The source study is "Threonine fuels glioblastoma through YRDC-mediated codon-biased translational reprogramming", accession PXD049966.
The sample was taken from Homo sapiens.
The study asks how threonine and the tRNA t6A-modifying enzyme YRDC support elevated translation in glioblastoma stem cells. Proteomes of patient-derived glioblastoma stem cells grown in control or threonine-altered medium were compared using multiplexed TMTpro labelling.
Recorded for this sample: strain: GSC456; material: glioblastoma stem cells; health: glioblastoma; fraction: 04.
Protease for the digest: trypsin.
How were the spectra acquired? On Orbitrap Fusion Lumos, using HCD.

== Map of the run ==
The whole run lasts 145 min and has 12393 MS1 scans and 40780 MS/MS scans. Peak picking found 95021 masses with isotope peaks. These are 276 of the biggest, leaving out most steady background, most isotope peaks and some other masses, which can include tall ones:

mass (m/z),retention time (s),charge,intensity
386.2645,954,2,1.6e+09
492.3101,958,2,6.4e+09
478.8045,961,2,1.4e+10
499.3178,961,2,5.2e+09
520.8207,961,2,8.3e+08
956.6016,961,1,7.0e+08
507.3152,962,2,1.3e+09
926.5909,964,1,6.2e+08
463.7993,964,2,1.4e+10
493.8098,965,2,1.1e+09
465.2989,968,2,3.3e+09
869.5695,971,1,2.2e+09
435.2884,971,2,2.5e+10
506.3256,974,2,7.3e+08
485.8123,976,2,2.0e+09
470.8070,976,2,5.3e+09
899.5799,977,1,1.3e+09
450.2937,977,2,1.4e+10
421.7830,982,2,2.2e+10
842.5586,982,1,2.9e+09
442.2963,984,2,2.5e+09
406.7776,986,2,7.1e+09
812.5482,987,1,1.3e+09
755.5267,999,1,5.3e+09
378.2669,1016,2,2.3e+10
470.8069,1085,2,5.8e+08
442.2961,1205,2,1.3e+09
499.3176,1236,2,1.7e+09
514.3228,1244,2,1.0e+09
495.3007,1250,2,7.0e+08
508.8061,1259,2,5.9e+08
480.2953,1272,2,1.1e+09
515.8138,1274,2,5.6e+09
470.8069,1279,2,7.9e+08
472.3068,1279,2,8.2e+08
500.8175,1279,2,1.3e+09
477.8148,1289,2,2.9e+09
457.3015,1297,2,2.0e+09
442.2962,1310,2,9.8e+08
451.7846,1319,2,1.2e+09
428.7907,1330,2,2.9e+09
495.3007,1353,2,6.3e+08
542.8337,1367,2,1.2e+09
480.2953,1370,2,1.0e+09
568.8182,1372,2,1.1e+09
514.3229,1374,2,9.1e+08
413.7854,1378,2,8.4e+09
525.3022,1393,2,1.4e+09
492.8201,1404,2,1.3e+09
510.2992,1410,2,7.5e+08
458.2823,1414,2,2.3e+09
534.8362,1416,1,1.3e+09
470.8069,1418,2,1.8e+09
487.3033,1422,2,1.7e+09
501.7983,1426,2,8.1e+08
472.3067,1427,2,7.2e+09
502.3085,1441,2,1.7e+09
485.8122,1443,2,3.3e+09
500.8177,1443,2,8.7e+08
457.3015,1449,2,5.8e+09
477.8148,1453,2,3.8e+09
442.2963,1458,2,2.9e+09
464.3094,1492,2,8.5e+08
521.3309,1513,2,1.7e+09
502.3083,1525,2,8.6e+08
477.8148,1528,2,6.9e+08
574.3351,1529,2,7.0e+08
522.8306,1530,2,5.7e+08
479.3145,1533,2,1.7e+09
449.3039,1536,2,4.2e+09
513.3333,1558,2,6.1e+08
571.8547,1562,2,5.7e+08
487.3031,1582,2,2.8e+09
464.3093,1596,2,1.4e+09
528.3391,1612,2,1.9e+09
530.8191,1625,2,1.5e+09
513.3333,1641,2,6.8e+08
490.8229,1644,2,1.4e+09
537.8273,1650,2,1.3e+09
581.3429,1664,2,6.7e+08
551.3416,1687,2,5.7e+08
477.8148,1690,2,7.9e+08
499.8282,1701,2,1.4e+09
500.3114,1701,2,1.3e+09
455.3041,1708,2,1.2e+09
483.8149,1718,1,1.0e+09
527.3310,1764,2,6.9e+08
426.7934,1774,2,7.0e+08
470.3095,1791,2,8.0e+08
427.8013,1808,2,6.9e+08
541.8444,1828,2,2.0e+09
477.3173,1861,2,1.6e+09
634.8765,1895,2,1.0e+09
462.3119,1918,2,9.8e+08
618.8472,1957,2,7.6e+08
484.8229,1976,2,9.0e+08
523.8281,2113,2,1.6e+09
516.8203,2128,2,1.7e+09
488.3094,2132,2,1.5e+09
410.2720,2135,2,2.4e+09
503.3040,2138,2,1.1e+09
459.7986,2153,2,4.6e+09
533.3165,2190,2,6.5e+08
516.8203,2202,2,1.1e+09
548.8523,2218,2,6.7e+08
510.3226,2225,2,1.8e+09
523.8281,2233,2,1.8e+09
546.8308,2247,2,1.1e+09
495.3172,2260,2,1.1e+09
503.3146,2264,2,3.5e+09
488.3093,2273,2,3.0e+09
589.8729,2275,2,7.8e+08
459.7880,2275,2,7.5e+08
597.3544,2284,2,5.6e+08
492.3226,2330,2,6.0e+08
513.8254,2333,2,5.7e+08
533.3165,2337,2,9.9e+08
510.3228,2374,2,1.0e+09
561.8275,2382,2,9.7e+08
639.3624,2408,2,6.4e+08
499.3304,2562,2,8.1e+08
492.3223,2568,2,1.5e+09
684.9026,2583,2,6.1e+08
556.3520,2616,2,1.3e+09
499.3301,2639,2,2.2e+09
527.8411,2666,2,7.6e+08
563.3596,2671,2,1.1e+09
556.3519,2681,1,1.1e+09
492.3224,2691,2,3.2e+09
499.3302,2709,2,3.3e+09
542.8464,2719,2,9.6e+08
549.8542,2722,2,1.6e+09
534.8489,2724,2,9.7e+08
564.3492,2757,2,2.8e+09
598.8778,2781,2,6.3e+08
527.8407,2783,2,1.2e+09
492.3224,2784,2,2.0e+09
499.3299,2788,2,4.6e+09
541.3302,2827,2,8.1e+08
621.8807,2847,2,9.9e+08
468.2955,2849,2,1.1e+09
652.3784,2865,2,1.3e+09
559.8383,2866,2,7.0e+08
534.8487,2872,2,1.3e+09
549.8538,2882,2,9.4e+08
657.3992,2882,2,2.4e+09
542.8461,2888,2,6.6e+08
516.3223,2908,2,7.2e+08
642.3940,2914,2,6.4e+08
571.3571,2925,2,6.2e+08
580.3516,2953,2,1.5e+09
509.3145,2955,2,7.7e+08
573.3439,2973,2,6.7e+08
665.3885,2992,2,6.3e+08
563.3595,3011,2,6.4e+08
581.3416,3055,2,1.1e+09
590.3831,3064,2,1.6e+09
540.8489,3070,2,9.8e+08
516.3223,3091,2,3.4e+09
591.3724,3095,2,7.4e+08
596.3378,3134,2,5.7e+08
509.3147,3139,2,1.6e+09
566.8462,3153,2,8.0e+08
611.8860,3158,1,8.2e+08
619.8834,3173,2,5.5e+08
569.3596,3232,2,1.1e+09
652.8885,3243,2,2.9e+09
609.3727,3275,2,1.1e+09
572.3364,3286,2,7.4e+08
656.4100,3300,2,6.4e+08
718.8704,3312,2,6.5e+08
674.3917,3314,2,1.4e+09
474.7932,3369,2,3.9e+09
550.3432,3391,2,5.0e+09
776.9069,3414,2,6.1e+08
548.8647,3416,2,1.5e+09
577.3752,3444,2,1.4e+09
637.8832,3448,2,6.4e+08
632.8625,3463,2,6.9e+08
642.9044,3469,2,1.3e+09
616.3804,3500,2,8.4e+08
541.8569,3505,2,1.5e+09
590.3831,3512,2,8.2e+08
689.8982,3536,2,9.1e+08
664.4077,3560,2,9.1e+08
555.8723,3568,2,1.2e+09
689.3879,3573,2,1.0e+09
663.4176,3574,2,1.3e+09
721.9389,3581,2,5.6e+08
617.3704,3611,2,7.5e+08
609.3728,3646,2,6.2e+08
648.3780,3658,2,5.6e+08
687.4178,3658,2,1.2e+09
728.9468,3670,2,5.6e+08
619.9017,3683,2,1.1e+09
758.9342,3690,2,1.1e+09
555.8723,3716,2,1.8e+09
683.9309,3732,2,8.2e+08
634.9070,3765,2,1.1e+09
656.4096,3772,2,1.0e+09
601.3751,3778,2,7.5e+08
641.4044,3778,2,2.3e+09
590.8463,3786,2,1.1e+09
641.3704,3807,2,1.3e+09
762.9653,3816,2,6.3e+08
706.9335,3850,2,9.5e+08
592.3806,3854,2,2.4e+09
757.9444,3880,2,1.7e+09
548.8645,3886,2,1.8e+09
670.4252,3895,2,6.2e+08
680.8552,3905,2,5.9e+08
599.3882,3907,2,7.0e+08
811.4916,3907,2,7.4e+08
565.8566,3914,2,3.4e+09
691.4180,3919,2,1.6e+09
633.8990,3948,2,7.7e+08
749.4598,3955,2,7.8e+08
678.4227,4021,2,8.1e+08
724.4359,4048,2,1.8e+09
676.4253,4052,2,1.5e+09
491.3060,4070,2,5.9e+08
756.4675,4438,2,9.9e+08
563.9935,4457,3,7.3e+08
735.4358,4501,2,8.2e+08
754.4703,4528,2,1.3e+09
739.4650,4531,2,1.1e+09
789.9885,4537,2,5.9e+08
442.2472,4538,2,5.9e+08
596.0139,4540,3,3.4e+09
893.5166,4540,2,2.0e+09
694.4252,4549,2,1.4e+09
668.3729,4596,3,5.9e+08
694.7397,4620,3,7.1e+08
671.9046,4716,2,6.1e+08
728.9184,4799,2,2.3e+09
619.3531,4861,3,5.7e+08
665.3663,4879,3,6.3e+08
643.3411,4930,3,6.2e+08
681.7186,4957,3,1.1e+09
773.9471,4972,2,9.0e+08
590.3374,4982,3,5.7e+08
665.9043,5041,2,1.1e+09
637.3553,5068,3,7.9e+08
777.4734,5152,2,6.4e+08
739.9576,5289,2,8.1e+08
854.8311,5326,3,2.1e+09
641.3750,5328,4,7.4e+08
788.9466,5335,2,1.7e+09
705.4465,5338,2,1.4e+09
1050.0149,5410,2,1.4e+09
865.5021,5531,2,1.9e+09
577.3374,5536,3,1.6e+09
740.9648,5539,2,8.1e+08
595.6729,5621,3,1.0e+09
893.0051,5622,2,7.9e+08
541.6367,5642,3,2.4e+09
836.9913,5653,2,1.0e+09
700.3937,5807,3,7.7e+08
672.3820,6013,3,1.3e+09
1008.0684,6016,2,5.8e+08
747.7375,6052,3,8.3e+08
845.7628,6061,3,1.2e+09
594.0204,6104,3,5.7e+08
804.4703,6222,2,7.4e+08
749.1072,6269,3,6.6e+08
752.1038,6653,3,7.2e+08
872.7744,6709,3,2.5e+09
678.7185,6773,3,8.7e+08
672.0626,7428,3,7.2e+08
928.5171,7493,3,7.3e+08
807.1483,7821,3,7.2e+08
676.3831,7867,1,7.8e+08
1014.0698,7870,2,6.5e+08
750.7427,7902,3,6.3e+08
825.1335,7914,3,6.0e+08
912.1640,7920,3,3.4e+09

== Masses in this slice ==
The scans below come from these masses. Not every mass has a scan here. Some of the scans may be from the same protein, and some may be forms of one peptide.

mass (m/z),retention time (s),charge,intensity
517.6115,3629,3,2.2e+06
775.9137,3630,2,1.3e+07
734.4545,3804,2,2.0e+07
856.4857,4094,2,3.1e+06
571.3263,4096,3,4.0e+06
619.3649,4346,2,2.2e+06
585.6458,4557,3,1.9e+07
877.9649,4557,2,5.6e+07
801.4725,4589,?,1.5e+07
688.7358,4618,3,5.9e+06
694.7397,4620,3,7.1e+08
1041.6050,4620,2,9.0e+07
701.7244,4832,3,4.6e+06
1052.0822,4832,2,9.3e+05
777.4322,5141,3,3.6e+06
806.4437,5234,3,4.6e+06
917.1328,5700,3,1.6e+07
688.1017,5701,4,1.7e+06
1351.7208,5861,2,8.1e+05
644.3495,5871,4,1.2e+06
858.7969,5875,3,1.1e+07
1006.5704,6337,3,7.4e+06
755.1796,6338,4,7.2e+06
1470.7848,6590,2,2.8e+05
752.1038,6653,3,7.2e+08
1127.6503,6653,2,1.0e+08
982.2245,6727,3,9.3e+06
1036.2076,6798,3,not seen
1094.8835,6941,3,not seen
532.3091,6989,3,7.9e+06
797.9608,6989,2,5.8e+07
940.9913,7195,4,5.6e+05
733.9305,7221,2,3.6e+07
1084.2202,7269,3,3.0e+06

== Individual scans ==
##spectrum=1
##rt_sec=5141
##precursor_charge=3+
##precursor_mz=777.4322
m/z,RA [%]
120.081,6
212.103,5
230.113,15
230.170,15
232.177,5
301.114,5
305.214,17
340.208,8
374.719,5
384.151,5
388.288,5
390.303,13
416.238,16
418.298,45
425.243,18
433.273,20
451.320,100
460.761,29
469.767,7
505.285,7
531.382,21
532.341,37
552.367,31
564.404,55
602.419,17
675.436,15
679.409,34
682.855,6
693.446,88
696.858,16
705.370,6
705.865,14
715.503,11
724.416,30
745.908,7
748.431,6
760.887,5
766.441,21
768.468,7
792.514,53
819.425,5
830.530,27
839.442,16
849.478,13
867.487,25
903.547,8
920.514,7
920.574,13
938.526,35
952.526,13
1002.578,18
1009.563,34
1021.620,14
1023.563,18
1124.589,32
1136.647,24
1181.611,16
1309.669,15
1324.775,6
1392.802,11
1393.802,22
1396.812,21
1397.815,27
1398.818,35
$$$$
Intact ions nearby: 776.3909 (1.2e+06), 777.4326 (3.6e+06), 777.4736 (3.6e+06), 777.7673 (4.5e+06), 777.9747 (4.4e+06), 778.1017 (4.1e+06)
Best hit: (+304.21)-QVFSTAADGQTQVEIK(+304.21), probability 0.99
Assignments:
* 120.081 = immonium F
* 212.103 = QT-H2O internal
* 230.113 = QT internal
* 301.114 = DGQ internal
* 305.214 = whole tag
* 433.273 = b1
* 451.320 = y1
* 532.341 = b2
* 564.404 = y2
* 675.436 = y3-H2O
* 679.409 = b3
* 693.446 = y3
* 748.431 = b4-H2O
* 766.441 = b4
* 792.514 = y4
* 849.478 = b5-H2O
* 867.487 = b5
* 903.547 = y5-NH3
* 920.514 = b6-H2O
* 920.574 = y5
* 938.526 = b6
* 1009.563 = b7
* 1021.620 = y6
* 1124.589 = b8
* 1181.611 = b9
* 1309.669 = b10

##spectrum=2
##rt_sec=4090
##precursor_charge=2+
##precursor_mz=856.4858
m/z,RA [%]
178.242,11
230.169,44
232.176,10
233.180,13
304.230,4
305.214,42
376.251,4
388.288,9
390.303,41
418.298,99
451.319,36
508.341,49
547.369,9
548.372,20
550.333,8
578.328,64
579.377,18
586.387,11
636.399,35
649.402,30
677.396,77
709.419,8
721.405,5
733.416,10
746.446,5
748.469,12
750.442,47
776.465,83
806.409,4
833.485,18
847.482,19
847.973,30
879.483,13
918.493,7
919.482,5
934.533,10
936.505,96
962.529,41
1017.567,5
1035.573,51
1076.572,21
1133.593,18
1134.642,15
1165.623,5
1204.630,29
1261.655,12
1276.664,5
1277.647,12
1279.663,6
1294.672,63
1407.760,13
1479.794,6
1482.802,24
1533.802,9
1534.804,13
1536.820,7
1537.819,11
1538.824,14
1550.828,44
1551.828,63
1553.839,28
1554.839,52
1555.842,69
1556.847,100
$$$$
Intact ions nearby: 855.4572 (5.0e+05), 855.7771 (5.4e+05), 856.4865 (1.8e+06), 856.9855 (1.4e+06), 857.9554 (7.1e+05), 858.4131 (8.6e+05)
Best hit: (+304.21)-IC(+57.02)VVGENGAGK(+304.21), probability 0.99
Assignments:
* 305.214 = whole tag
* 390.303 = a1
* 418.298 = b1
* 451.319 = y1
* 508.341 = y2
* 550.333 = a2
* 578.328 = b2
* 579.377 = y3
* 636.399 = y4
* 649.402 = a3
* 677.396 = b3
* 733.416 = y5-NH3
* 748.469 = a4
* 750.442 = y5
* 776.465 = b4
* 833.485 = b5
* 847.482 = p-H2O²⁺
* 847.973 = p-NH3²⁺
* 879.483 = y6
* 918.493 = y7-H2O
* 919.482 = y7-NH3
* 934.533 = a6
* 936.505 = y7
* 962.529 = b6
* 1017.567 = y8-H2O
* 1035.573 = y8
* 1076.572 = b7
* 1133.593 = b8
* 1134.642 = y9
* 1204.630 = b9
* 1261.655 = b10
* 1276.664 = y10-H2O
* 1277.647 = y10-NH3
* 1294.672 = y10

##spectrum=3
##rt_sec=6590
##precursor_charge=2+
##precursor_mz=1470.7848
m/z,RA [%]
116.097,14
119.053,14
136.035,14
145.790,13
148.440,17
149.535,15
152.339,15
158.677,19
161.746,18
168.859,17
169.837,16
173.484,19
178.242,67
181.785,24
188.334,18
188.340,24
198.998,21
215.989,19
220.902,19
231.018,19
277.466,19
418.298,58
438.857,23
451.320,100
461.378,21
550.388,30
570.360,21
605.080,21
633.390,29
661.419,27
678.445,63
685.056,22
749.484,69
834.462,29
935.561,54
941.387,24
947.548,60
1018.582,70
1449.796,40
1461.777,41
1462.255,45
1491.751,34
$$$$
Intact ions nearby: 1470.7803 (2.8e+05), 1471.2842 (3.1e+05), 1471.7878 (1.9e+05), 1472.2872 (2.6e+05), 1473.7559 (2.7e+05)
Best hit: (+304.21)-LSQNSLASQEEGSLGEAWAQVK(+304.21), probability 0.99
Assignments:
* 418.298 = b1
* 451.320 = y1
* 550.388 = y2
* 633.390 = b3
* 661.419 = y3-NH3
* 678.445 = y3
* 749.484 = y4
* 834.462 = b5
* 935.561 = y5
* 947.548 = b6
* 1018.582 = b7
* 1449.796 = y11
* 1461.777 = p-H2O²⁺
* 1462.255 = p-NH3²⁺
* 1491.751 = b11

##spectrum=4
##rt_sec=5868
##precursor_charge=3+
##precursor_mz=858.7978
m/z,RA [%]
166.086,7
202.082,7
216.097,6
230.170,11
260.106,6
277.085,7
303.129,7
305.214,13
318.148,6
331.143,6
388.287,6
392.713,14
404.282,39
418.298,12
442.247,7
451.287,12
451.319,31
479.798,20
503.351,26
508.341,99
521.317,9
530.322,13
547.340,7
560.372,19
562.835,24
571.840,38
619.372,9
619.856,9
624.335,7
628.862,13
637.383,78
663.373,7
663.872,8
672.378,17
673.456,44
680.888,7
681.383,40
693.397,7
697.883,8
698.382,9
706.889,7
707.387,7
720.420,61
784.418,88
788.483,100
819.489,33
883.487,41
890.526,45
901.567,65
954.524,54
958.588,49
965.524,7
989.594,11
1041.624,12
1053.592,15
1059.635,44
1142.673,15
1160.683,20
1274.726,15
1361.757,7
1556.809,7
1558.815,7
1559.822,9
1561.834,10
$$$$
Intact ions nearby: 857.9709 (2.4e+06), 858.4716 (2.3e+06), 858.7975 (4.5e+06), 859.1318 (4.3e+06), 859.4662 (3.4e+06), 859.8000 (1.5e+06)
Best hit: (+304.21)-VVGIDLGTTNSC(+57.02)VAVM(+15.99)EGK(+304.21), probability 0.99
Assignments:
* 202.082 = NS internal
* 216.097 = TN internal
* 260.106 = C(+57.02)V internal
* 277.085 = M(+15.99)E internal
* 303.129 = TNS internal
* 305.214 = whole tag
* 318.148 = AVM(+15.99) internal
* 331.143 = C(+57.02)VA internal
* 392.713 = y4²⁺
* 404.282 = b1
* 442.247 = y5²⁺
* 451.319 = y1
* 503.351 = b2
* 508.341 = y2
* 560.372 = b3
* 619.372 = y3-H2O
* 637.383 = y3
* 673.456 = b4
* 720.420 = y4-CH4SO
* 784.418 = y4
* 788.483 = b5
* 819.489 = y5-CH4SO
* 883.487 = y5
* 890.526 = y6-CH4SO
* 901.567 = b6
* 954.524 = y6
* 958.588 = b7
* 989.594 = y7-CH4SO
* 1041.624 = b8-H2O
* 1053.592 = y7
* 1059.635 = b8
* 1142.673 = b9-H2O
* 1160.683 = b9
* 1274.726 = b10
* 1361.757 = b11

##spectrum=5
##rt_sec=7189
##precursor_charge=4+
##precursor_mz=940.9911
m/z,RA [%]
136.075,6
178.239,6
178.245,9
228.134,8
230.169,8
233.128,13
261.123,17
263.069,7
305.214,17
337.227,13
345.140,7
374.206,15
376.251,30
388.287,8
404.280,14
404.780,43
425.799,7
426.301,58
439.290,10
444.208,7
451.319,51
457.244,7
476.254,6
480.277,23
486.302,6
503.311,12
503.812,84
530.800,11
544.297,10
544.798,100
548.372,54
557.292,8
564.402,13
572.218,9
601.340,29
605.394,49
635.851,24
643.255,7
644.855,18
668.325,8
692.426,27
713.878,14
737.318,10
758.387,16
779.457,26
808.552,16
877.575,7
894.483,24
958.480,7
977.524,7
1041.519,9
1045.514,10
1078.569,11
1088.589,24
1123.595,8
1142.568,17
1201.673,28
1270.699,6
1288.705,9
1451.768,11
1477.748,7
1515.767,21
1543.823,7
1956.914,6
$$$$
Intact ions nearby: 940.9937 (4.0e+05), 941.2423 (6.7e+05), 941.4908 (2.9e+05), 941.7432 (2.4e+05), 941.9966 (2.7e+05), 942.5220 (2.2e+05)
Best hit: (+304.21)-AK(+304.21)C(+47.98)ELSSSVQTDINLPYLTM(+15.99)DSSGPK(+304.21), probability 0.90
Assignments:
* 136.075 = immonium Y
* 228.134 = VQ internal
* 233.128 = PY-CO internal
* 261.123 = PY internal
* 263.069 = M(+15.99)D internal
* 305.214 = whole tag
* 345.140 = QTD internal
* 374.206 = LPY internal
* 376.251 = b1
* 404.780 = b2²⁺
* 444.208 = VQTD internal
* 451.319 = y1
* 480.277 = b3²⁺
* 544.798 = b4²⁺
* 548.372 = y2
* 601.340 = b5²⁺
* 605.394 = y3
* 635.851 = b6-H2O²⁺
* 644.855 = b6²⁺
* 692.426 = y4
* 737.318 = PYLTM(+15.99)D internal
* 758.387 = y11²⁺
* 779.457 = y5
* 808.552 = b2
* 894.483 = y6
* 977.524 = y7-CH4SO
* 1041.519 = y7
* 1078.569 = y8-CH4SO
* 1088.589 = b4
* 1123.595 = b15²⁺
* 1142.568 = y8
* 1201.673 = b5
* 1270.699 = b6-H2O
* 1288.705 = b6
* 1451.768 = y11-CH4SO
* 1515.767 = y11
* 1543.823 = b9-H2O

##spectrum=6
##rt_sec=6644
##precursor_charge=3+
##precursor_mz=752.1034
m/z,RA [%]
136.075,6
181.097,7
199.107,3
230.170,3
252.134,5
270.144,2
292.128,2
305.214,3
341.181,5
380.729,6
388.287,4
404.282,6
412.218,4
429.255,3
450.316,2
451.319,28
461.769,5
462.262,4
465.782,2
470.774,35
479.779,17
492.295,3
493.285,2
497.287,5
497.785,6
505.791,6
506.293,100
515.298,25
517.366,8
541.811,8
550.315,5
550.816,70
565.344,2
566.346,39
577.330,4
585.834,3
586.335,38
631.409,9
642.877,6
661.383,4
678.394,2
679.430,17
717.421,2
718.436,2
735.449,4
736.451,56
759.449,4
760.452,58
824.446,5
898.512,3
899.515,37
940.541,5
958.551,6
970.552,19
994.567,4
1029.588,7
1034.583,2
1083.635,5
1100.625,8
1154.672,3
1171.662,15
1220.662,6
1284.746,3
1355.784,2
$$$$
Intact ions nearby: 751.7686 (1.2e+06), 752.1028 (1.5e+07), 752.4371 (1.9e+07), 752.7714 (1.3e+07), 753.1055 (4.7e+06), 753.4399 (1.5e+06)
Best hit: (+304.21)-VINEPTAAALAYGLDK(+304.21), probability 0.99
Assignments:
* 136.075 = immonium Y
* 181.097 = PT-H2O internal
* 199.107 = PT internal
* 252.134 = PTA-H2O internal
* 270.144 = PTA internal
* 292.128 = AYG internal
* 305.214 = whole tag
* 341.181 = PTAA internal
* 404.282 = b1
* 412.218 = PTAAA internal
* 451.319 = y1
* 517.366 = b2
* 566.346 = y2
* 631.409 = b3
* 679.430 = y3
* 718.436 = y4-H2O
* 736.451 = y4
* 760.452 = b4
* 899.515 = y5
* 940.541 = b6-H2O
* 958.551 = b6
* 970.552 = y6
* 1029.588 = b7
* 1083.635 = y7
* 1100.625 = b8
* 1154.672 = y8
* 1171.662 = b9
* 1284.746 = b10
* 1355.784 = b11

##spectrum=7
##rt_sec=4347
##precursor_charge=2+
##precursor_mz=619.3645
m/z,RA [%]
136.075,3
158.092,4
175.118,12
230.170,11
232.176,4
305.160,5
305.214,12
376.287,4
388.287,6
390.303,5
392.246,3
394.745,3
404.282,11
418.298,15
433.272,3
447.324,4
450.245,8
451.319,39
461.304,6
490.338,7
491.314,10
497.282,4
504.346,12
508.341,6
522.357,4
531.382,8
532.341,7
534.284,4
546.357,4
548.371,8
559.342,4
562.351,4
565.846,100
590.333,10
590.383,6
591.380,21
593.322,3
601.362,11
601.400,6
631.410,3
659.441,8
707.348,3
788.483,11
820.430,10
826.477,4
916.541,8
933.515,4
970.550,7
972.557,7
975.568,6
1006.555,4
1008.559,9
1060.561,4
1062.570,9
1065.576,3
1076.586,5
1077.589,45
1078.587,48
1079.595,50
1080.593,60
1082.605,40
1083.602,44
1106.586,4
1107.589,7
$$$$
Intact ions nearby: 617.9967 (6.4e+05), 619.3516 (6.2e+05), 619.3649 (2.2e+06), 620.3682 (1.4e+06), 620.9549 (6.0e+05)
Best hit: (+304.21)-LLQEQFR, probability 0.80
Assignments:
* 158.092 = y1-NH3
* 175.118 = y1
* 305.160 = y2-NH3
* 305.214 = whole tag
* 390.303 = a1
* 418.298 = b1
* 450.245 = y3
* 531.382 = b2
* 659.441 = b3
* 707.348 = y5
* 788.483 = b4
* 820.430 = y6
* 916.541 = b5

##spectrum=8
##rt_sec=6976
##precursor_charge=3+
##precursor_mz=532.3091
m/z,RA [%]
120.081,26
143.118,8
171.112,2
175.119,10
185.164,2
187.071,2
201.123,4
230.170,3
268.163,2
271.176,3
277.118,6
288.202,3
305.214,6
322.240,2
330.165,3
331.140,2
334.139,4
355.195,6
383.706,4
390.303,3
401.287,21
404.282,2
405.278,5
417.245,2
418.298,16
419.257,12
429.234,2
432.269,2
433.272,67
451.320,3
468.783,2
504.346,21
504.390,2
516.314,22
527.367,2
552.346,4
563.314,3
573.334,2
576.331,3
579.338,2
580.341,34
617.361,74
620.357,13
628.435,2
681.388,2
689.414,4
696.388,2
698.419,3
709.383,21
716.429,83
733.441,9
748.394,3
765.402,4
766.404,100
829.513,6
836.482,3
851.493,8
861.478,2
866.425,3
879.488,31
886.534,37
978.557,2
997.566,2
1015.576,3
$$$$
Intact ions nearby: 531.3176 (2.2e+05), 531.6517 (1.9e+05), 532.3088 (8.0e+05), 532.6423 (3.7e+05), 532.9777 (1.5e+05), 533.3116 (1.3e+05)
Best hit: (+304.21)-QFEGIVTDLIR, probability 0.99
Assignments:
* 120.081 = immonium F
* 143.118 = GI-CO internal
* 171.112 = GI internal
* 175.119 = y1
* 187.071 = EG internal
* 201.123 = VT internal
* 271.176 = y2-NH3
* 277.118 = FE internal
* 288.202 = y2
* 305.214 = whole tag
* 330.165 = TDL internal
* 334.139 = FEG internal
* 401.287 = y3
* 405.278 = a1
* 429.234 = IVTD internal
* 433.272 = b1
* 516.314 = y4
* 552.346 = a2
* 563.314 = b2-NH3
* 580.341 = b2
* 617.361 = y5
* 681.388 = a3
* 698.419 = y6-H2O
* 709.383 = b3
* 716.429 = y6
* 748.394 = b4-H2O
* 766.404 = b4
* 829.513 = y7
* 851.493 = a5
* 861.478 = b5-H2O
* 879.488 = b5
* 886.534 = y8
* 978.557 = b6
* 997.566 = y9-H2O
* 1015.576 = y9

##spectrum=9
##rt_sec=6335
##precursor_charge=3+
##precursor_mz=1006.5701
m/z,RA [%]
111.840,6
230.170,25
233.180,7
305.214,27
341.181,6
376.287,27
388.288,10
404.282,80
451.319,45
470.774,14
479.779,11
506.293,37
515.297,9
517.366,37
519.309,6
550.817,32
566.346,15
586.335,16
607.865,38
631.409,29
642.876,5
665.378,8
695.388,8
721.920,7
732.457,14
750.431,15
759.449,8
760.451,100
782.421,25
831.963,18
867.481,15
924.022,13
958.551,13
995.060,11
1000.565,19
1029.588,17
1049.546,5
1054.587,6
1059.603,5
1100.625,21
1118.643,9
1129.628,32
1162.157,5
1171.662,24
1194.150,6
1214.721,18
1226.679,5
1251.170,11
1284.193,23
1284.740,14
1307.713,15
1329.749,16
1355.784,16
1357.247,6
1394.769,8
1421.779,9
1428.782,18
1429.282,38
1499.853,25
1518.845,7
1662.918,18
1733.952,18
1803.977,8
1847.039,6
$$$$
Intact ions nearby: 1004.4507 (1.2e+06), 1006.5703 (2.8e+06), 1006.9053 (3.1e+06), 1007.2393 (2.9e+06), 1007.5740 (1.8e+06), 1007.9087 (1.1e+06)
Compared with scan 6, the neutral mass is about 763.40 Da heavier. Recurring here: scan 6's b6, b7, b8, b9, b10, b11, y1 and y2. Moved by the same mass: that scan's y4 to 1499.853 (y8 here), y5 to 1662.918 (y9 here), y6 to 1733.952 (y10 here), y7 to 1847.039 (y11 here).
Best hit: (+304.21)-VINEPTAAALAYGLDK(+304.21)SEDK(+304.21), probability 0.99
Assignments:
* 305.214 = whole tag
* 341.181 = PTAA internal
* 376.287 = a1
* 404.282 = b1
* 451.319 = y1
* 517.366 = b2
* 566.346 = y2
* 607.865 = y5²⁺
* 631.409 = b3
* 665.378 = y6²⁺
* 695.388 = y3
* 721.920 = y7²⁺
* 732.457 = a4
* 750.431 = y8²⁺
* 760.451 = b4
* 782.421 = y4
* 831.963 = y9²⁺
* 867.481 = y10²⁺
* 924.022 = y11²⁺
* 958.551 = b6
* 995.060 = y13²⁺
* 1000.565 = p-H2O³⁺
* 1029.588 = b7
* 1100.625 = b8
* 1118.643 = b16²⁺
* 1129.628 = y16²⁺
* 1162.157 = b17²⁺
* 1171.662 = b9
* 1194.150 = y17²⁺
* 1214.721 = y5
* 1226.679 = b18²⁺
* 1251.170 = y18²⁺
* 1284.193 = b19²⁺
* 1284.740 = b10
* 1307.713 = y19²⁺
* 1329.749 = y6
* 1355.784 = b11
* 1499.853 = y8
* 1518.845 = b12
* 1662.918 = y9
* 1733.952 = y10
* 1803.977 = b15
* 1847.039 = y11

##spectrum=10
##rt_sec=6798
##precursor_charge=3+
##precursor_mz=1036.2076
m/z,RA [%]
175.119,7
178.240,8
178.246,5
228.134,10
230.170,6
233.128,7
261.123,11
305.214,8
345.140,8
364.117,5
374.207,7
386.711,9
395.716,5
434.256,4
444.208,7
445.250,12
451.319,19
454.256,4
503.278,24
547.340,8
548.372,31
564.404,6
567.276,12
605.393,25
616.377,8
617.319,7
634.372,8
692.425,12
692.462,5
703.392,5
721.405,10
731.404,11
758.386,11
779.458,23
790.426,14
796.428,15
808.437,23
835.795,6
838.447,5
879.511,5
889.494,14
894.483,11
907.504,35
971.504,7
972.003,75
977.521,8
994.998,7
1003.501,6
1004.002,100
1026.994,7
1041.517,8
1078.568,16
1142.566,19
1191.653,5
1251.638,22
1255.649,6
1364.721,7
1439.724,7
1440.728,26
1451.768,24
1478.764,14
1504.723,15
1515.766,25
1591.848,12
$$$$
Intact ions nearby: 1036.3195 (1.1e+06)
Compared with scan 5, the neutral mass is about 654.33 Da lighter. The peaks in common include that scan's y3, y4, y5, y6, y7, y8, y11 and y11²⁺. Moved by the same mass: that scan's b4 to 434.256 (b1 here), b5 to 547.340 (b2 here), b6 to 634.372 (b3 here).
Best hit: (+304.21)-ELSSSVQTDINLPYLTM(+15.99)DSSGPK(+304.21), probability 0.99
Assignments:
* 228.134 = VQ internal
* 233.128 = PY-CO internal
* 261.123 = PY internal
* 305.214 = whole tag
* 345.140 = QTD internal
* 364.117 = TM(+15.99)D internal
* 374.207 = LPY internal
* 434.256 = b1
* 444.208 = VQTD internal
* 451.319 = y1
* 547.340 = b2
* 548.372 = y2
* 605.393 = y3
* 634.372 = b3
* 692.425 = y4
* 703.392 = b4-H2O
* 721.405 = b4
* 758.386 = y11²⁺
* 779.458 = y5
* 790.426 = b5-H2O
* 808.437 = b5
* 879.511 = a6
* 889.494 = b6-H2O
* 894.483 = y6
* 907.504 = b6
* 977.521 = y7-CH4SO
* 1041.517 = y7
* 1078.568 = y8-CH4SO
* 1142.566 = y8
* 1191.653 = y9-CH4SO
* 1251.638 = b9
* 1255.649 = y9
* 1364.721 = b10
* 1451.768 = y11-CH4SO
* 1478.764 = b11
* 1515.766 = y11
* 1591.848 = b12

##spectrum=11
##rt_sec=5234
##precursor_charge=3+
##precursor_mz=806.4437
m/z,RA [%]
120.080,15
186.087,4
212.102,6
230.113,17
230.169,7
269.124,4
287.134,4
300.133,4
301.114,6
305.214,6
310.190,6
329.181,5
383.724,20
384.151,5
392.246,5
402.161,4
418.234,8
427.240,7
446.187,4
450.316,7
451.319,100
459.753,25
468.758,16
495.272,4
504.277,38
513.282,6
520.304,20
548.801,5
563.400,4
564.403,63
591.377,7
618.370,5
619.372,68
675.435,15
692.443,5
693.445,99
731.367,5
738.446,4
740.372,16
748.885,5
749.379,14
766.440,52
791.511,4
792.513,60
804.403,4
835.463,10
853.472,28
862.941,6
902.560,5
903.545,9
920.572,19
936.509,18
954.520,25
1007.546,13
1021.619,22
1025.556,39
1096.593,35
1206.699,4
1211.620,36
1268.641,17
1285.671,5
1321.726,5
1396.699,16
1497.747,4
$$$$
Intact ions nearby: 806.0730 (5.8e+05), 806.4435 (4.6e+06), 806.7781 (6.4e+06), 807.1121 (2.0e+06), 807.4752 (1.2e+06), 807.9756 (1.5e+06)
Against scan 1, the neutral mass is about 87.03 Da heavier. Shared peaks include scan 1's y1, y2, y3, y4, y5 and y6. Moved by the same mass: scan 1's b1 to 520.304 (b2 here), b2 to 619.372 (b3 here), b3 to 766.440 (b4 here), b4 to 853.472 (b5 here), b5 to 954.520 (b6 here).
Best hit: (+304.21)-SQVFSTAADGQTQVEIK(+304.21), probability 0.99
Assignments:
* 120.080 = immonium F
* 186.087 = GQ internal
* 212.102 = QT-H2O internal
* 230.113 = QT internal
* 269.124 = GQT-H2O internal
* 287.134 = GQT internal
* 301.114 = DGQ internal
* 305.214 = whole tag
* 329.181 = TQV internal
* 392.246 = b1
* 402.161 = DGQT internal
* 451.319 = y1
* 520.304 = b2
* 564.403 = y2
* 591.377 = a3
* 619.372 = b3
* 675.435 = y3-H2O
* 693.445 = y3
* 738.446 = a4
* 766.440 = b4
* 792.513 = y4
* 835.463 = b5-H2O
* 853.472 = b5
* 902.560 = y5-H2O
* 903.545 = y5-NH3
* 920.572 = y5
* 936.509 = b6-H2O
* 954.520 = b6
* 1007.546 = b7-H2O
* 1021.619 = y6
* 1025.556 = b7
* 1096.593 = b8
* 1206.699 = y8
* 1211.620 = b9
* 1268.641 = b10
* 1321.726 = y9
* 1396.699 = b11
* 1497.747 = b12

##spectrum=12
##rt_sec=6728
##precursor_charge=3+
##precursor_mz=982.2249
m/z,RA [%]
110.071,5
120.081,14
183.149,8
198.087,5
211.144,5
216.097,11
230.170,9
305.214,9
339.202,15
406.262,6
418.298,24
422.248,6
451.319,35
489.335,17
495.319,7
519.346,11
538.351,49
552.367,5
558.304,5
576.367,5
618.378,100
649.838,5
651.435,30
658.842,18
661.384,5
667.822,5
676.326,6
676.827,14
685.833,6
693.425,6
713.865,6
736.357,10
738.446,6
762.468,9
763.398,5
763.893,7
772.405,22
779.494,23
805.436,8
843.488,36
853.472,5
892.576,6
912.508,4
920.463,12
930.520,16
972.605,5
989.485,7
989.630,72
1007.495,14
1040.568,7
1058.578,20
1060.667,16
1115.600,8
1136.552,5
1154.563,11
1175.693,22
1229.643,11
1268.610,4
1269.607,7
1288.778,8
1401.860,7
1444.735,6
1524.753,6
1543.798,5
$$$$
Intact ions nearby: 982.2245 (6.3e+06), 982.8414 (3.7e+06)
Best hit: (+304.21)-LAEPQSQGNSQVLLDAPIQLSK(+304.21), probability 0.99
Assignments:
* 183.149 = PI-CO internal
* 198.087 = QS-H2O internal
* 211.144 = PI internal
* 216.097 = QS internal
* 305.214 = whole tag
* 339.202 = PIQ internal
* 418.298 = b1
* 451.319 = y1
* 489.335 = b2
* 495.319 = y6²⁺
* 538.351 = y2
* 618.378 = b3
* 651.435 = y3
* 762.468 = y4-NH3
* 779.494 = y4
* 843.488 = b5
* 892.576 = y5
* 912.508 = b6-H2O
* 930.520 = b6
* 972.605 = y6-NH3
* 989.630 = y6
* 1040.568 = b7-H2O
* 1058.578 = b7
* 1060.667 = y7
* 1115.600 = b8
* 1175.693 = y8
* 1229.643 = b9
* 1288.778 = y9
* 1401.860 = y10
* 1444.735 = b11
* 1543.798 = b12

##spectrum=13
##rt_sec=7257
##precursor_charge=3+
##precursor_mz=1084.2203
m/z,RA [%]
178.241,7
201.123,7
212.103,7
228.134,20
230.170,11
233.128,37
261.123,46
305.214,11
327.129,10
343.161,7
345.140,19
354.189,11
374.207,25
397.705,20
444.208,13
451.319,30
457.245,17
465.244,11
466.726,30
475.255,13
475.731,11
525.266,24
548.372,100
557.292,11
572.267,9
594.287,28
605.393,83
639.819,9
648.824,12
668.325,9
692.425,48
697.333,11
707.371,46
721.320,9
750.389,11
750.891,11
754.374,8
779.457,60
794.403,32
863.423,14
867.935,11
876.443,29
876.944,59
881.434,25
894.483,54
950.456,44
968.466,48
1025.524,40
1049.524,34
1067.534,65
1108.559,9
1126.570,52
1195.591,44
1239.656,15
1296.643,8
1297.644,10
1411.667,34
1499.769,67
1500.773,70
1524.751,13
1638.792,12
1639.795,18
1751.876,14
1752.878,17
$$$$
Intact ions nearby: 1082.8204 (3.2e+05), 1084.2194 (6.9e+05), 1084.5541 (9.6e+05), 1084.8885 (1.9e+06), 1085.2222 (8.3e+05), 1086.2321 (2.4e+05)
Against scan 10, this peptide measures about 144.04 Da heavier. The peaks in common include that scan's y1, y2, y3, y4, y5 and y6.
Best hit: (+304.21)-C(+57.02)ELSSSVQTDINLPYLTMDSSGPK(+304.21), probability 0.99
Assignments:
* 201.123 = LS internal
* 228.134 = VQ internal
* 233.128 = PY-CO internal
* 261.123 = PY internal
* 305.214 = whole tag
* 327.129 = QTD-H2O internal
* 343.161 = DIN internal
* 345.140 = QTD internal
* 374.207 = LPY internal
* 444.208 = VQTD internal
* 451.319 = y1
* 465.244 = b1
* 475.255 = PYLT internal
* 548.372 = y2
* 594.287 = b2
* 605.393 = y3
* 692.425 = y4
* 707.371 = b3
* 721.320 = PYLTMD internal
* 750.389 = y11²⁺
* 750.891 = y11²⁺ iso1
* 779.457 = y5
* 794.403 = b4
* 863.423 = b5-H2O
* 881.434 = b5
* 894.483 = y6
* 950.456 = b6-H2O
* 968.466 = b6
* 1025.524 = y7
* 1049.524 = b7-H2O
* 1067.534 = b7
* 1108.559 = y8-H2O
* 1126.570 = y8
* 1195.591 = b8
* 1239.656 = y9
* 1296.643 = b9
* 1297.644 = b9 iso1
* 1411.667 = b10
* 1499.769 = y11
* 1500.773 = y11 iso1
* 1524.751 = b11
* 1638.792 = b12
* 1639.795 = b12 iso1
* 1751.876 = b13
* 1752.878 = b13 iso1

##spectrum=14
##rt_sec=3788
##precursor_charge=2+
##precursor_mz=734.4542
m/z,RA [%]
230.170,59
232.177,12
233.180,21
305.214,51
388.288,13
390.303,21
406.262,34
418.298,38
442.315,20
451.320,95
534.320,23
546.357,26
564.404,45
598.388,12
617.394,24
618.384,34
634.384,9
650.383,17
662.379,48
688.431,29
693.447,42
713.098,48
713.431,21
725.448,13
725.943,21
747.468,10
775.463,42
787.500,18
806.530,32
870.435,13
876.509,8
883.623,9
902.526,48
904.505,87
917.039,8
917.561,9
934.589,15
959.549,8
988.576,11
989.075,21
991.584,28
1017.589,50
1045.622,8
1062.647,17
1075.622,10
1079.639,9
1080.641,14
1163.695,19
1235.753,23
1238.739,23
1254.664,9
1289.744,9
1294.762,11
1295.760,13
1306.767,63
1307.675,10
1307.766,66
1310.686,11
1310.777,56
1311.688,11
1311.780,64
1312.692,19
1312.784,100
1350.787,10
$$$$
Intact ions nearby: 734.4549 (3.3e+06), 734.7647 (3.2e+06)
Best hit: (+304.21)-TQQLEIK(+304.21), probability 0.85 / (+304.21)-TQQLELK(+304.21), probability 0.15
Assignments (top candidate):
* 305.214 = whole tag
* 406.262 = b1
* 451.320 = y1
* 534.320 = b2
* 564.404 = y2
* 634.384 = a3
* 662.379 = b3
* 693.447 = y3
* 725.448 = p-H2O²⁺
* 725.943 = p-NH3²⁺
* 747.468 = a4
* 775.463 = b4
* 806.530 = y4
* 876.509 = a5
* 904.505 = b5
* 917.561 = y5-NH3
* 934.589 = y5
* 1017.589 = b6
* 1045.622 = y6-NH3
* 1062.647 = y6

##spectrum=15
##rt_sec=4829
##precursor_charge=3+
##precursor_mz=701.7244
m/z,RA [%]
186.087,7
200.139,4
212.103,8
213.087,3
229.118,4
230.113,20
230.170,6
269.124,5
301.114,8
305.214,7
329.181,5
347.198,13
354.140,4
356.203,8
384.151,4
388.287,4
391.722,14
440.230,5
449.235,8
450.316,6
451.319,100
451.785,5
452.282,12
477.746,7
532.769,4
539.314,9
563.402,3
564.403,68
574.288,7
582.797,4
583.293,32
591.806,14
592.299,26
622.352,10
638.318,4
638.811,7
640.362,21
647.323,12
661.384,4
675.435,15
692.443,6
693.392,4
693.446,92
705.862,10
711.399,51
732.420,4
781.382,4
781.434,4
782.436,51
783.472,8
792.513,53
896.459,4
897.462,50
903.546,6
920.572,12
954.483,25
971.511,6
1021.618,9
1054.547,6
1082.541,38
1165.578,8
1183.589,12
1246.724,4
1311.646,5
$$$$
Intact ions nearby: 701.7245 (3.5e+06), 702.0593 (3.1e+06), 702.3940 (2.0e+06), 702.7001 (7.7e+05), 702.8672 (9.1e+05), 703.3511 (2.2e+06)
Relative to scan 1, the neutral mass is about 227.12 Da lighter. Recurring here: scan 1's y1, y2, y3, y4, y5 and y6. Moved by the same mass: that scan's b3 to 452.282 (b1 here), b4 to 539.314 (b2 here), b5 to 640.362 (b3 here), b6 to 711.399 (b4 here), b7 to 782.436 (b5 here).
Best hit: (+304.21)-FSTAADGQTQVEIK(+304.21), probability 0.99
Assignments:
* 186.087 = GQ internal
* 212.103 = QT-H2O internal
* 229.118 = VE internal
* 230.113 = QT internal
* 301.114 = DGQ internal
* 305.214 = whole tag
* 329.181 = TQV internal
* 451.319 = y1
* 451.785 = y5-H2O²⁺
* 452.282 = b1
* 539.314 = b2
* 564.403 = y2
* 622.352 = b3-H2O
* 640.362 = b3
* 675.435 = y3-H2O
* 693.392 = b4-H2O
* 693.446 = y3
* 711.399 = b4
* 782.436 = b5
* 792.513 = y4
* 897.462 = b6
* 903.546 = y5-NH3
* 920.572 = y5
* 954.483 = b7
* 1021.618 = y6
* 1054.547 = a8
* 1082.541 = b8
* 1165.578 = b9-H2O
* 1183.589 = b9
* 1311.646 = b10

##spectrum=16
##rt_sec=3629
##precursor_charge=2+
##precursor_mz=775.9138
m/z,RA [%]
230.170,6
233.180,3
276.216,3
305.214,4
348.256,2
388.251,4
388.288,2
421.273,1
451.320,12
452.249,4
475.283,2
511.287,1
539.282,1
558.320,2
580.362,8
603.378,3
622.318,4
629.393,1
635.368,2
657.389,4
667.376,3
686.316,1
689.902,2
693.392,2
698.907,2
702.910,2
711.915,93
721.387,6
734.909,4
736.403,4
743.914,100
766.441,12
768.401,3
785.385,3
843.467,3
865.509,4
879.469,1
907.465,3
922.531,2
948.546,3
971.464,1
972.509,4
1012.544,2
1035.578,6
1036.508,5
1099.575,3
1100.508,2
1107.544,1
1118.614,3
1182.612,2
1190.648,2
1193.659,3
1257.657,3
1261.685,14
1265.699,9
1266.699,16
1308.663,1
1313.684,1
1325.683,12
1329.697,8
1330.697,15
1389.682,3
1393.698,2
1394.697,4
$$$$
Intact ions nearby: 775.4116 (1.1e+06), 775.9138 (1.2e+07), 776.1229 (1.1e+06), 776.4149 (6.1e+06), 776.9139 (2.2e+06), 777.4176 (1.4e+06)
Best hit: (+304.21)-M(+15.99)SM(+15.99)VWEK(+304.21), probability 0.90
Assignments:
* 305.214 = whole tag
* 451.320 = y1
* 452.249 = b1
* 475.283 = b2-CH4SO
* 511.287 = a2
* 539.282 = b2
* 580.362 = y2
* 622.318 = b3-CH4SO
* 686.316 = b3
* 721.387 = b4-CH4SO
* 743.914 = p-CH4SO²⁺
* 766.441 = y3
* 785.385 = b4
* 865.509 = y4
* 907.465 = b5-CH4SO
* 948.546 = y5-CH4SO
* 971.464 = b5
* 1012.544 = y5
* 1035.578 = y6-CH4SO
* 1036.508 = b6-CH4SO
* 1099.575 = y6
* 1100.508 = b6

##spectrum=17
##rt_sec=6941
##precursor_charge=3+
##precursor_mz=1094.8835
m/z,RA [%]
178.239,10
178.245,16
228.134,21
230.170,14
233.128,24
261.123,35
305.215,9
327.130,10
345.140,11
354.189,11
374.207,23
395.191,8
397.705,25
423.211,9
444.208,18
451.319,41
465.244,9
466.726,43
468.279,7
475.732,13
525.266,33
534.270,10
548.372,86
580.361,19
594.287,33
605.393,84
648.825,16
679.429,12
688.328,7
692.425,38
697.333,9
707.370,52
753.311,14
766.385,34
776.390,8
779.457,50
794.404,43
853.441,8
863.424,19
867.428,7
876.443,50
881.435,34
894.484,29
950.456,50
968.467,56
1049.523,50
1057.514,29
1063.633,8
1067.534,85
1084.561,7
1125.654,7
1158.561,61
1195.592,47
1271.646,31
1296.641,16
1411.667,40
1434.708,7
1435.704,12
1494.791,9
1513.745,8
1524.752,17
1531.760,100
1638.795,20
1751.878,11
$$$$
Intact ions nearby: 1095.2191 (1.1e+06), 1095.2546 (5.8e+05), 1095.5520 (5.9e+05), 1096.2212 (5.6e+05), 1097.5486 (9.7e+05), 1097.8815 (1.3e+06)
Against scan 13, the neutral mass is about 31.99 Da heavier. Shared peaks include scan 13's b12, b13, y1, y2, y3, y4, y5 and y6. Moved by the same mass, divided by the ion's charge: that scan's y7 to 1057.514, y8 to 1158.561, y9 to 1271.646, y11 to 1531.760, y11²⁺ to 766.385.
Best hit: (+304.21)-C(+57.02)ELSSSVQTDINLPYLTM(+31.99)DSSGPK(+304.21), probability 0.90
Assignments:
* 228.134 = VQ internal
* 233.128 = PY-CO internal
* 261.123 = PY internal
* 305.215 = whole tag
* 327.130 = QTD-H2O internal
* 345.140 = QTD internal
* 374.207 = LPY internal
* 444.208 = VQTD internal
* 451.319 = y1
* 465.244 = b1
* 548.372 = y2
* 594.287 = b2
* 605.393 = y3
* 692.425 = y4
* 707.370 = b3
* 753.311 = PYLTM(+31.99)D internal
* 766.385 = y11²⁺
* 776.390 = b4-H2O
* 779.457 = y5
* 794.404 = b4
* 853.441 = a5
* 863.424 = b5-H2O
* 881.435 = b5
* 894.484 = y6
* 950.456 = b6-H2O
* 968.467 = b6
* 1049.523 = b7-H2O
* 1057.514 = y7
* 1067.534 = b7
* 1158.561 = y8
* 1195.592 = b8
* 1271.646 = y9
* 1296.641 = b9
* 1411.667 = b10
* 1434.708 = y10
* 1435.704 = y10 iso1
* 1513.745 = y11-H2O
* 1524.752 = b11
* 1531.760 = y11
* 1638.795 = b12
* 1751.878 = b13

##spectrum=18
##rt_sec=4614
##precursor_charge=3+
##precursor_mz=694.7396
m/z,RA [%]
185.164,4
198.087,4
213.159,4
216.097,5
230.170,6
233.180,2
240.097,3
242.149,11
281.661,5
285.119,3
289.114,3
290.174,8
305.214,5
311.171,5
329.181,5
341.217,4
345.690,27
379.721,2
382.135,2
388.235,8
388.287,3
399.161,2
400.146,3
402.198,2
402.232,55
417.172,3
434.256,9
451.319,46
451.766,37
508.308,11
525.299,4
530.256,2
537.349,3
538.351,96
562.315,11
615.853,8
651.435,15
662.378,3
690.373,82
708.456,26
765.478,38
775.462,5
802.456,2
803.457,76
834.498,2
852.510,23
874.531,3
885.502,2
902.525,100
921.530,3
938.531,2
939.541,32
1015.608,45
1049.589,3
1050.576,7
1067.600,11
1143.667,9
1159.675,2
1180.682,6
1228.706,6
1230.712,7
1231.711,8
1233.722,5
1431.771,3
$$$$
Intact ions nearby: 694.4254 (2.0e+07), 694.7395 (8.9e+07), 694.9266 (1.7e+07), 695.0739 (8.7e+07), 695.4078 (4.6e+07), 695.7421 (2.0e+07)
Best hit: (+304.21)-EQQIVIQSSGGLSK(+304.21), probability 0.99
Assignments:
* 185.164 = IV-CO internal
* 198.087 = QS-H2O internal
* 213.159 = IV internal
* 216.097 = QS internal
* 242.149 = QI internal
* 289.114 = SSGG internal
* 305.214 = whole tag
* 311.171 = IQS-H2O internal
* 329.181 = IQS internal
* 341.217 = QIV internal
* 434.256 = b1
* 451.319 = y1
* 525.299 = y8-H2O²⁺
* 538.351 = y2
* 562.315 = b2
* 651.435 = y3
* 662.378 = a3
* 690.373 = b3
* 708.456 = y4
* 765.478 = y5
* 775.462 = a4
* 803.457 = b4
* 834.498 = y6-H2O
* 852.510 = y6
* 874.531 = a5
* 885.502 = b5-NH3
* 902.525 = b5
* 921.530 = y7-H2O
* 939.541 = y7
* 1015.608 = b6
* 1049.589 = y8-H2O
* 1050.576 = y8-NH3
* 1067.600 = y8
* 1143.667 = b7
* 1180.682 = y9
* 1431.771 = b11

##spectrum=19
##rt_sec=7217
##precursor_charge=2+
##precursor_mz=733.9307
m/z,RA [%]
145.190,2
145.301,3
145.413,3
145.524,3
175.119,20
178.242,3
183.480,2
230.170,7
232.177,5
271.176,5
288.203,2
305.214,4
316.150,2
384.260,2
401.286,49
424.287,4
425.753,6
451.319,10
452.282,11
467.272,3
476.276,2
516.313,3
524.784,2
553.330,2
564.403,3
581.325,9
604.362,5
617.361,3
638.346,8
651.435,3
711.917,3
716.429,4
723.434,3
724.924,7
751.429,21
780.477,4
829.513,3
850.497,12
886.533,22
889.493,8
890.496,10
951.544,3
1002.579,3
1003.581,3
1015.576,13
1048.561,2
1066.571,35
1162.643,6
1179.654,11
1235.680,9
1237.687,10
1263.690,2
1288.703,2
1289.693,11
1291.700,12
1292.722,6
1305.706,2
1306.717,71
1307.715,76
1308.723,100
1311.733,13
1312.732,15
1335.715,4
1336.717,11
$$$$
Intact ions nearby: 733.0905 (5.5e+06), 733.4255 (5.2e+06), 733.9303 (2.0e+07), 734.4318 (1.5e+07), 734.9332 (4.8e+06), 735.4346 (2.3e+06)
Compared with scan 8, this peptide measures about 128.06 Da lighter. The peaks in common include scan 8's y2, y3, y4, y5, y6, y7, y8 and y9. Moved by the same mass: that scan's b2 to 452.282 (b1 here), b3 to 581.325 (b2 here), b4 to 638.346 (b3 here), b5 to 751.429 (b4 here), b6 to 850.497 (b5 here).
Best hit: (+304.21)-FEGIVTDLIR, probability 0.99
Assignments:
* 175.119 = y1
* 271.176 = y2-NH3
* 288.203 = y2
* 305.214 = whole tag
* 316.150 = VTD internal
* 384.260 = y3-NH3
* 401.286 = y3
* 424.287 = a1
* 452.282 = b1
* 516.313 = y4
* 553.330 = a2
* 581.325 = b2
* 617.361 = y5
* 638.346 = b3
* 716.429 = y6
* 723.434 = a4
* 724.924 = p-H2O²⁺
* 751.429 = b4
* 829.513 = y7
* 850.497 = b5
* 886.533 = y8
* 951.544 = b6
* 1015.576 = y9
* 1048.561 = b7-H2O
* 1066.571 = b7
* 1179.654 = b8

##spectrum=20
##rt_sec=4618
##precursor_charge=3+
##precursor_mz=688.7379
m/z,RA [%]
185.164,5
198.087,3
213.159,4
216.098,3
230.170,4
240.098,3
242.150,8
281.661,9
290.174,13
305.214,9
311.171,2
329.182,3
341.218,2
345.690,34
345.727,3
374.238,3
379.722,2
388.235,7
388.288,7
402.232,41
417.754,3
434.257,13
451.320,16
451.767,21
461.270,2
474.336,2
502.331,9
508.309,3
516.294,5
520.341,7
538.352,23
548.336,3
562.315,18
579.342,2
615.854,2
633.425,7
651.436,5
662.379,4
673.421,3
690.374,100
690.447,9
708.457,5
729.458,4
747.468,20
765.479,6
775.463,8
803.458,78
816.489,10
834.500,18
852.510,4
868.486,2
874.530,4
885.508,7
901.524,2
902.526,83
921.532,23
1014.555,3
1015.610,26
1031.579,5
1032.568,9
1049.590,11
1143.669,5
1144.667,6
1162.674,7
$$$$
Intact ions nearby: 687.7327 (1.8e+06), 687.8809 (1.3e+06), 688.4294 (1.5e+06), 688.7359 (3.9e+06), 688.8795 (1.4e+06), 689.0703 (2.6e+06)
Best hit: no peptide assigned

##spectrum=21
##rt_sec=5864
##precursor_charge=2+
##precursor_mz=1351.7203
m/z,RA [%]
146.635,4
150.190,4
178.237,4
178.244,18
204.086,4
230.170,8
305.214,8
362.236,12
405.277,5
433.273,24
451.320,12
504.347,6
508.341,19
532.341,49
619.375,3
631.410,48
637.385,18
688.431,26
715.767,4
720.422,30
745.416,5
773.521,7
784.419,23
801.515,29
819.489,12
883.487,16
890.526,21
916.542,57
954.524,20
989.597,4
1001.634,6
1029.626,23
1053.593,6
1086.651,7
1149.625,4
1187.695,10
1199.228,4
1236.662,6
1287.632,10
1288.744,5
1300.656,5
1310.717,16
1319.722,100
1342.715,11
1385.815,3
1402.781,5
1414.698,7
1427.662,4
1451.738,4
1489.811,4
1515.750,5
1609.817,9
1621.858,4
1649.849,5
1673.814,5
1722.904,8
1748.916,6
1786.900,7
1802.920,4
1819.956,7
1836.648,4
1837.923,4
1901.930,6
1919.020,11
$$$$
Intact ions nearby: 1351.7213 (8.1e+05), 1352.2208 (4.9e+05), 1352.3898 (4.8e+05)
Relative to scan 4, this peptide measures about 128.05 Da heavier. Recurring here: scan 4's y1, y2, y3, y4, y5, y6 and y7. Moved by the same mass: that scan's b1 to 532.341 (b3 here), b2 to 631.410 (b4 here), b3 to 688.431 (b5 here), b4 to 801.515 (b6 here), b5 to 916.542 (b7 here).
Best hit: (+304.21)-GAVVGIDLGTTNSC(+57.02)VAVM(+15.99)EGK(+304.21), probability 0.99
Assignments:
* 305.214 = whole tag
* 362.236 = b1
* 405.277 = a2
* 433.273 = b2
* 451.320 = y1
* 504.347 = a3
* 508.341 = y2
* 532.341 = b3
* 619.375 = y3-H2O
* 631.410 = b4
* 637.385 = y3
* 688.431 = b5
* 720.422 = y4-CH4SO
* 773.521 = a6
* 784.419 = y4
* 801.515 = b6
* 819.489 = y5-CH4SO
* 883.487 = y5
* 890.526 = y6-CH4SO
* 916.542 = b7
* 954.524 = y6
* 989.597 = y7-CH4SO
* 1001.634 = a8
* 1029.626 = b8
* 1053.593 = y7
* 1086.651 = b9
* 1149.625 = y8-CH4SO
* 1187.695 = b10
* 1236.662 = y9-CH4SO
* 1288.744 = b11
* 1300.656 = y9
* 1319.722 = p-CH4SO²⁺
* 1342.715 = p-H2O²⁺
* 1402.781 = b12
* 1414.698 = y10
* 1489.811 = b13
* 1515.750 = y11
* 1609.817 = y13-CH4SO
* 1621.858 = a14
* 1649.849 = b14
* 1673.814 = y13
* 1722.904 = y14-CH4SO
* 1748.916 = b15
* 1786.900 = y14
* 1802.920 = b16-NH3
* 1819.956 = b16
* 1837.923 = y15-CH4SO
* 1901.930 = y15
* 1919.020 = b17

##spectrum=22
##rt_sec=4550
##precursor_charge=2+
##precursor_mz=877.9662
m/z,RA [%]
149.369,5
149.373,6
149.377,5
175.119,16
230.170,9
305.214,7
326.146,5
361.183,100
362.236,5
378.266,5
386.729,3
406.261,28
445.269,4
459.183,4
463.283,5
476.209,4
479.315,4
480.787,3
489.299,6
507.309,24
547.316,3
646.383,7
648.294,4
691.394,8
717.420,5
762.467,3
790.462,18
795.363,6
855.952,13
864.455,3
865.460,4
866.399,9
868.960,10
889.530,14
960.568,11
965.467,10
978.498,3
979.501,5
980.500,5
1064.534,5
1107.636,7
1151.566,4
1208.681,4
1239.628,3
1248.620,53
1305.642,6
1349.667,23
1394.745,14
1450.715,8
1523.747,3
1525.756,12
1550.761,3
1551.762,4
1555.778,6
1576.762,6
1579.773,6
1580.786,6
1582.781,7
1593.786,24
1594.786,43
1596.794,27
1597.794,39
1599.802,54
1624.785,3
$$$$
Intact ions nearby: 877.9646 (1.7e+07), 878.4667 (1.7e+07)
Best hit: (+304.21)-TTPSVVAFTADGER, probability 0.99
Assignments:
* 175.119 = y1
* 305.214 = whole tag
* 361.183 = y3
* 378.266 = a1
* 406.261 = b1
* 459.183 = y4-NH3
* 476.209 = y4
* 479.315 = a2
* 489.299 = b2-H2O
* 507.309 = b2
* 648.294 = y6
* 691.394 = b4
* 762.467 = a5
* 790.462 = b5
* 795.363 = y7
* 866.399 = y8
* 868.960 = p-H2O²⁺
* 889.530 = b6
* 960.568 = b7
* 965.467 = y9
* 1064.534 = y10
* 1107.636 = b8
* 1151.566 = y11
* 1208.681 = b9
* 1248.620 = y12
* 1349.667 = y13
* 1394.745 = b11

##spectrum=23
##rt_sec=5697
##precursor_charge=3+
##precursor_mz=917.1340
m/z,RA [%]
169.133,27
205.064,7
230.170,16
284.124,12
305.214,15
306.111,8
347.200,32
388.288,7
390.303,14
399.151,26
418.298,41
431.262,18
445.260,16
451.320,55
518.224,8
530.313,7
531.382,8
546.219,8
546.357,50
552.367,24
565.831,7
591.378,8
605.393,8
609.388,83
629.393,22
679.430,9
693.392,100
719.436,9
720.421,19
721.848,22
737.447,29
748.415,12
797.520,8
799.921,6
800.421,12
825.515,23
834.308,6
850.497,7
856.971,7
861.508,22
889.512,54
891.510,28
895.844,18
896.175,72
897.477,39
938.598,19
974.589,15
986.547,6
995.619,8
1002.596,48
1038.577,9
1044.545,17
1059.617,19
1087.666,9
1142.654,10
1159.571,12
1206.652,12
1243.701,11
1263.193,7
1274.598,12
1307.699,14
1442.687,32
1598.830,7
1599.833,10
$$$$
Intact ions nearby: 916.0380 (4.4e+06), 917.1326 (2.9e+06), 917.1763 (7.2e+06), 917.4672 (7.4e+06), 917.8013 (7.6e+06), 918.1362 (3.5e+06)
Best hit: (+304.21)-LQM(+15.99)PVLGM(+15.99)TPADDFC(+57.02)QGTK(+304.21), probability 0.99
Assignments:
* 205.064 = GM(+15.99) internal
* 284.124 = PAD internal
* 305.214 = whole tag
* 306.111 = GM(+15.99)T internal
* 390.303 = a1
* 399.151 = PADD internal
* 418.298 = b1
* 451.320 = y1
* 546.219 = PADDF internal
* 546.357 = b2
* 552.367 = y2
* 591.378 = y3-H2O
* 609.388 = y3
* 629.393 = b3-CH4SO
* 693.392 = b3
* 719.436 = y4-H2O
* 720.421 = y4-NH3
* 721.848 = y10²⁺
* 737.447 = y4
* 825.515 = b5-CH4SO
* 889.512 = b5
* 897.477 = y5
* 938.598 = b6-CH4SO
* 995.619 = b7-CH4SO
* 1002.596 = b6
* 1044.545 = y6
* 1059.617 = b7
* 1142.654 = b8-CH4SO
* 1159.571 = y7
* 1206.652 = b8
* 1243.701 = b9-CH4SO
* 1274.598 = y8
* 1307.699 = b9
* 1442.687 = y10

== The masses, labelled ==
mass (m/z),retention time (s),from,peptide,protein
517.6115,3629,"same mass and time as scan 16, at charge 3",(+304.21)-M(+15.99)SM(+15.99)VWEK(+304.21),DPYSL4
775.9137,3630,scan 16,(+304.21)-M(+15.99)SM(+15.99)VWEK(+304.21),DPYSL4
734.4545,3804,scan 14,(+304.21)-TQQLEIK(+304.21),GAS7 (or a close relative)
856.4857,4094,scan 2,(+304.21)-IC(+57.02)VVGENGAGK(+304.21),ABCF3
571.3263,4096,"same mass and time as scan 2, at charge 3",(+304.21)-IC(+57.02)VVGENGAGK(+304.21),ABCF3
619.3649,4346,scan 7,(+304.21)-LLQEQFR (uncertain),"ABCF3, if the peptide is right"
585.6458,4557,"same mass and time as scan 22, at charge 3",(+304.21)-TTPSVVAFTADGER,HSPA9
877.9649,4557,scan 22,(+304.21)-TTPSVVAFTADGER,HSPA9
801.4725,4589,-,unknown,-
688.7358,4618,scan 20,unknown,-
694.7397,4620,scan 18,(+304.21)-EQQIVIQSSGGLSK(+304.21),HSPA9
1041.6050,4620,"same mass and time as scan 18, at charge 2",(+304.21)-EQQIVIQSSGGLSK(+304.21),HSPA9
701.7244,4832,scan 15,(+304.21)-FSTAADGQTQVEIK(+304.21),HSPA9
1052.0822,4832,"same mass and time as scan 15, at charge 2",(+304.21)-FSTAADGQTQVEIK(+304.21),HSPA9
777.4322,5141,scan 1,(+304.21)-QVFSTAADGQTQVEIK(+304.21),HSPA9
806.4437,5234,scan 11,(+304.21)-SQVFSTAADGQTQVEIK(+304.21),HSPA9
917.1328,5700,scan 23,(+304.21)-LQM(+15.99)PVLGM(+15.99)TPADDFC(+57.02)QGTK(+304.21),DPYSL4
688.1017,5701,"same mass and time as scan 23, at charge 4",(+304.21)-LQM(+15.99)PVLGM(+15.99)TPADDFC(+57.02)QGTK(+304.21),DPYSL4
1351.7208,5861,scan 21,(+304.21)-GAVVGIDLGTTNSC(+57.02)VAVM(+15.99)EGK(+304.21),HSPA9
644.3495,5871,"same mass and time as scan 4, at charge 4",(+304.21)-VVGIDLGTTNSC(+57.02)VAVM(+15.99)EGK(+304.21),HSPA9
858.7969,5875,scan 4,(+304.21)-VVGIDLGTTNSC(+57.02)VAVM(+15.99)EGK(+304.21),HSPA9
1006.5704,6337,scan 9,(+304.21)-VINEPTAAALAYGLDK(+304.21)SEDK(+304.21),HSPA9
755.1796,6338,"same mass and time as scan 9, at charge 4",(+304.21)-VINEPTAAALAYGLDK(+304.21)SEDK(+304.21),HSPA9
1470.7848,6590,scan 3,(+304.21)-LSQNSLASQEEGSLGEAWAQVK(+304.21),GAS7
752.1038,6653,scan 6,(+304.21)-VINEPTAAALAYGLDK(+304.21),HSPA9
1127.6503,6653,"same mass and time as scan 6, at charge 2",(+304.21)-VINEPTAAALAYGLDK(+304.21),HSPA9
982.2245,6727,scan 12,(+304.21)-LAEPQSQGNSQVLLDAPIQLSK(+304.21),ABCF3
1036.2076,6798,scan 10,(+304.21)-ELSSSVQTDINLPYLTM(+15.99)DSSGPK(+304.21),HSPA9
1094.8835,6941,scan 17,(+304.21)-C(+57.02)ELSSSVQTDINLPYLTM(+31.99)DSSGPK(+304.21),HSPA9
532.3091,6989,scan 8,(+304.21)-QFEGIVTDLIR,HSPA9
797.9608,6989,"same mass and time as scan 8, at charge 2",(+304.21)-QFEGIVTDLIR,HSPA9
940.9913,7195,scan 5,(+304.21)-AK(+304.21)C(+47.98)ELSSSVQTDINLPYLTM(+15.99)DSSGPK(+304.21),HSPA9
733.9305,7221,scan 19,(+304.21)-FEGIVTDLIR,HSPA9
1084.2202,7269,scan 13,(+304.21)-C(+57.02)ELSSSVQTDINLPYLTMDSSGPK(+304.21),HSPA9

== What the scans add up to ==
- Scans 1, 4, 5, 6, 8, 9, 10, 11, 13, 15, 17, 18, 19, 21 and 22: 14 peptides of Stress-70 protein, mitochondrial (HSPA9, P38646). These scans cover residues 53-73, 86-99, 219-238, 315-340, 350-360, 469-485 and 542-555 of its 679 residues.
- Scans 2 and 12: 2 peptides of ATP-binding cassette sub-family F member 3 (ABCF3, Q9NUQ8). These scans cover residues 74-95 and 521-531 of its 709 residues. Scan 7 may belong here too.
- Scans 3 and 14: 2 peptides of Growth arrest-specific protein 7 (GAS7, O60861). These scans cover residues 258-279 and 354-360 of its 476 residues. 1 of the peptides could also come from a close relative.
- Scans 16 and 23: 2 peptides of Dihydropyrimidinase-related protein 4 (DPYSL4, O14531). These scans cover residues 76-94 and 362-368 of its 572 residues.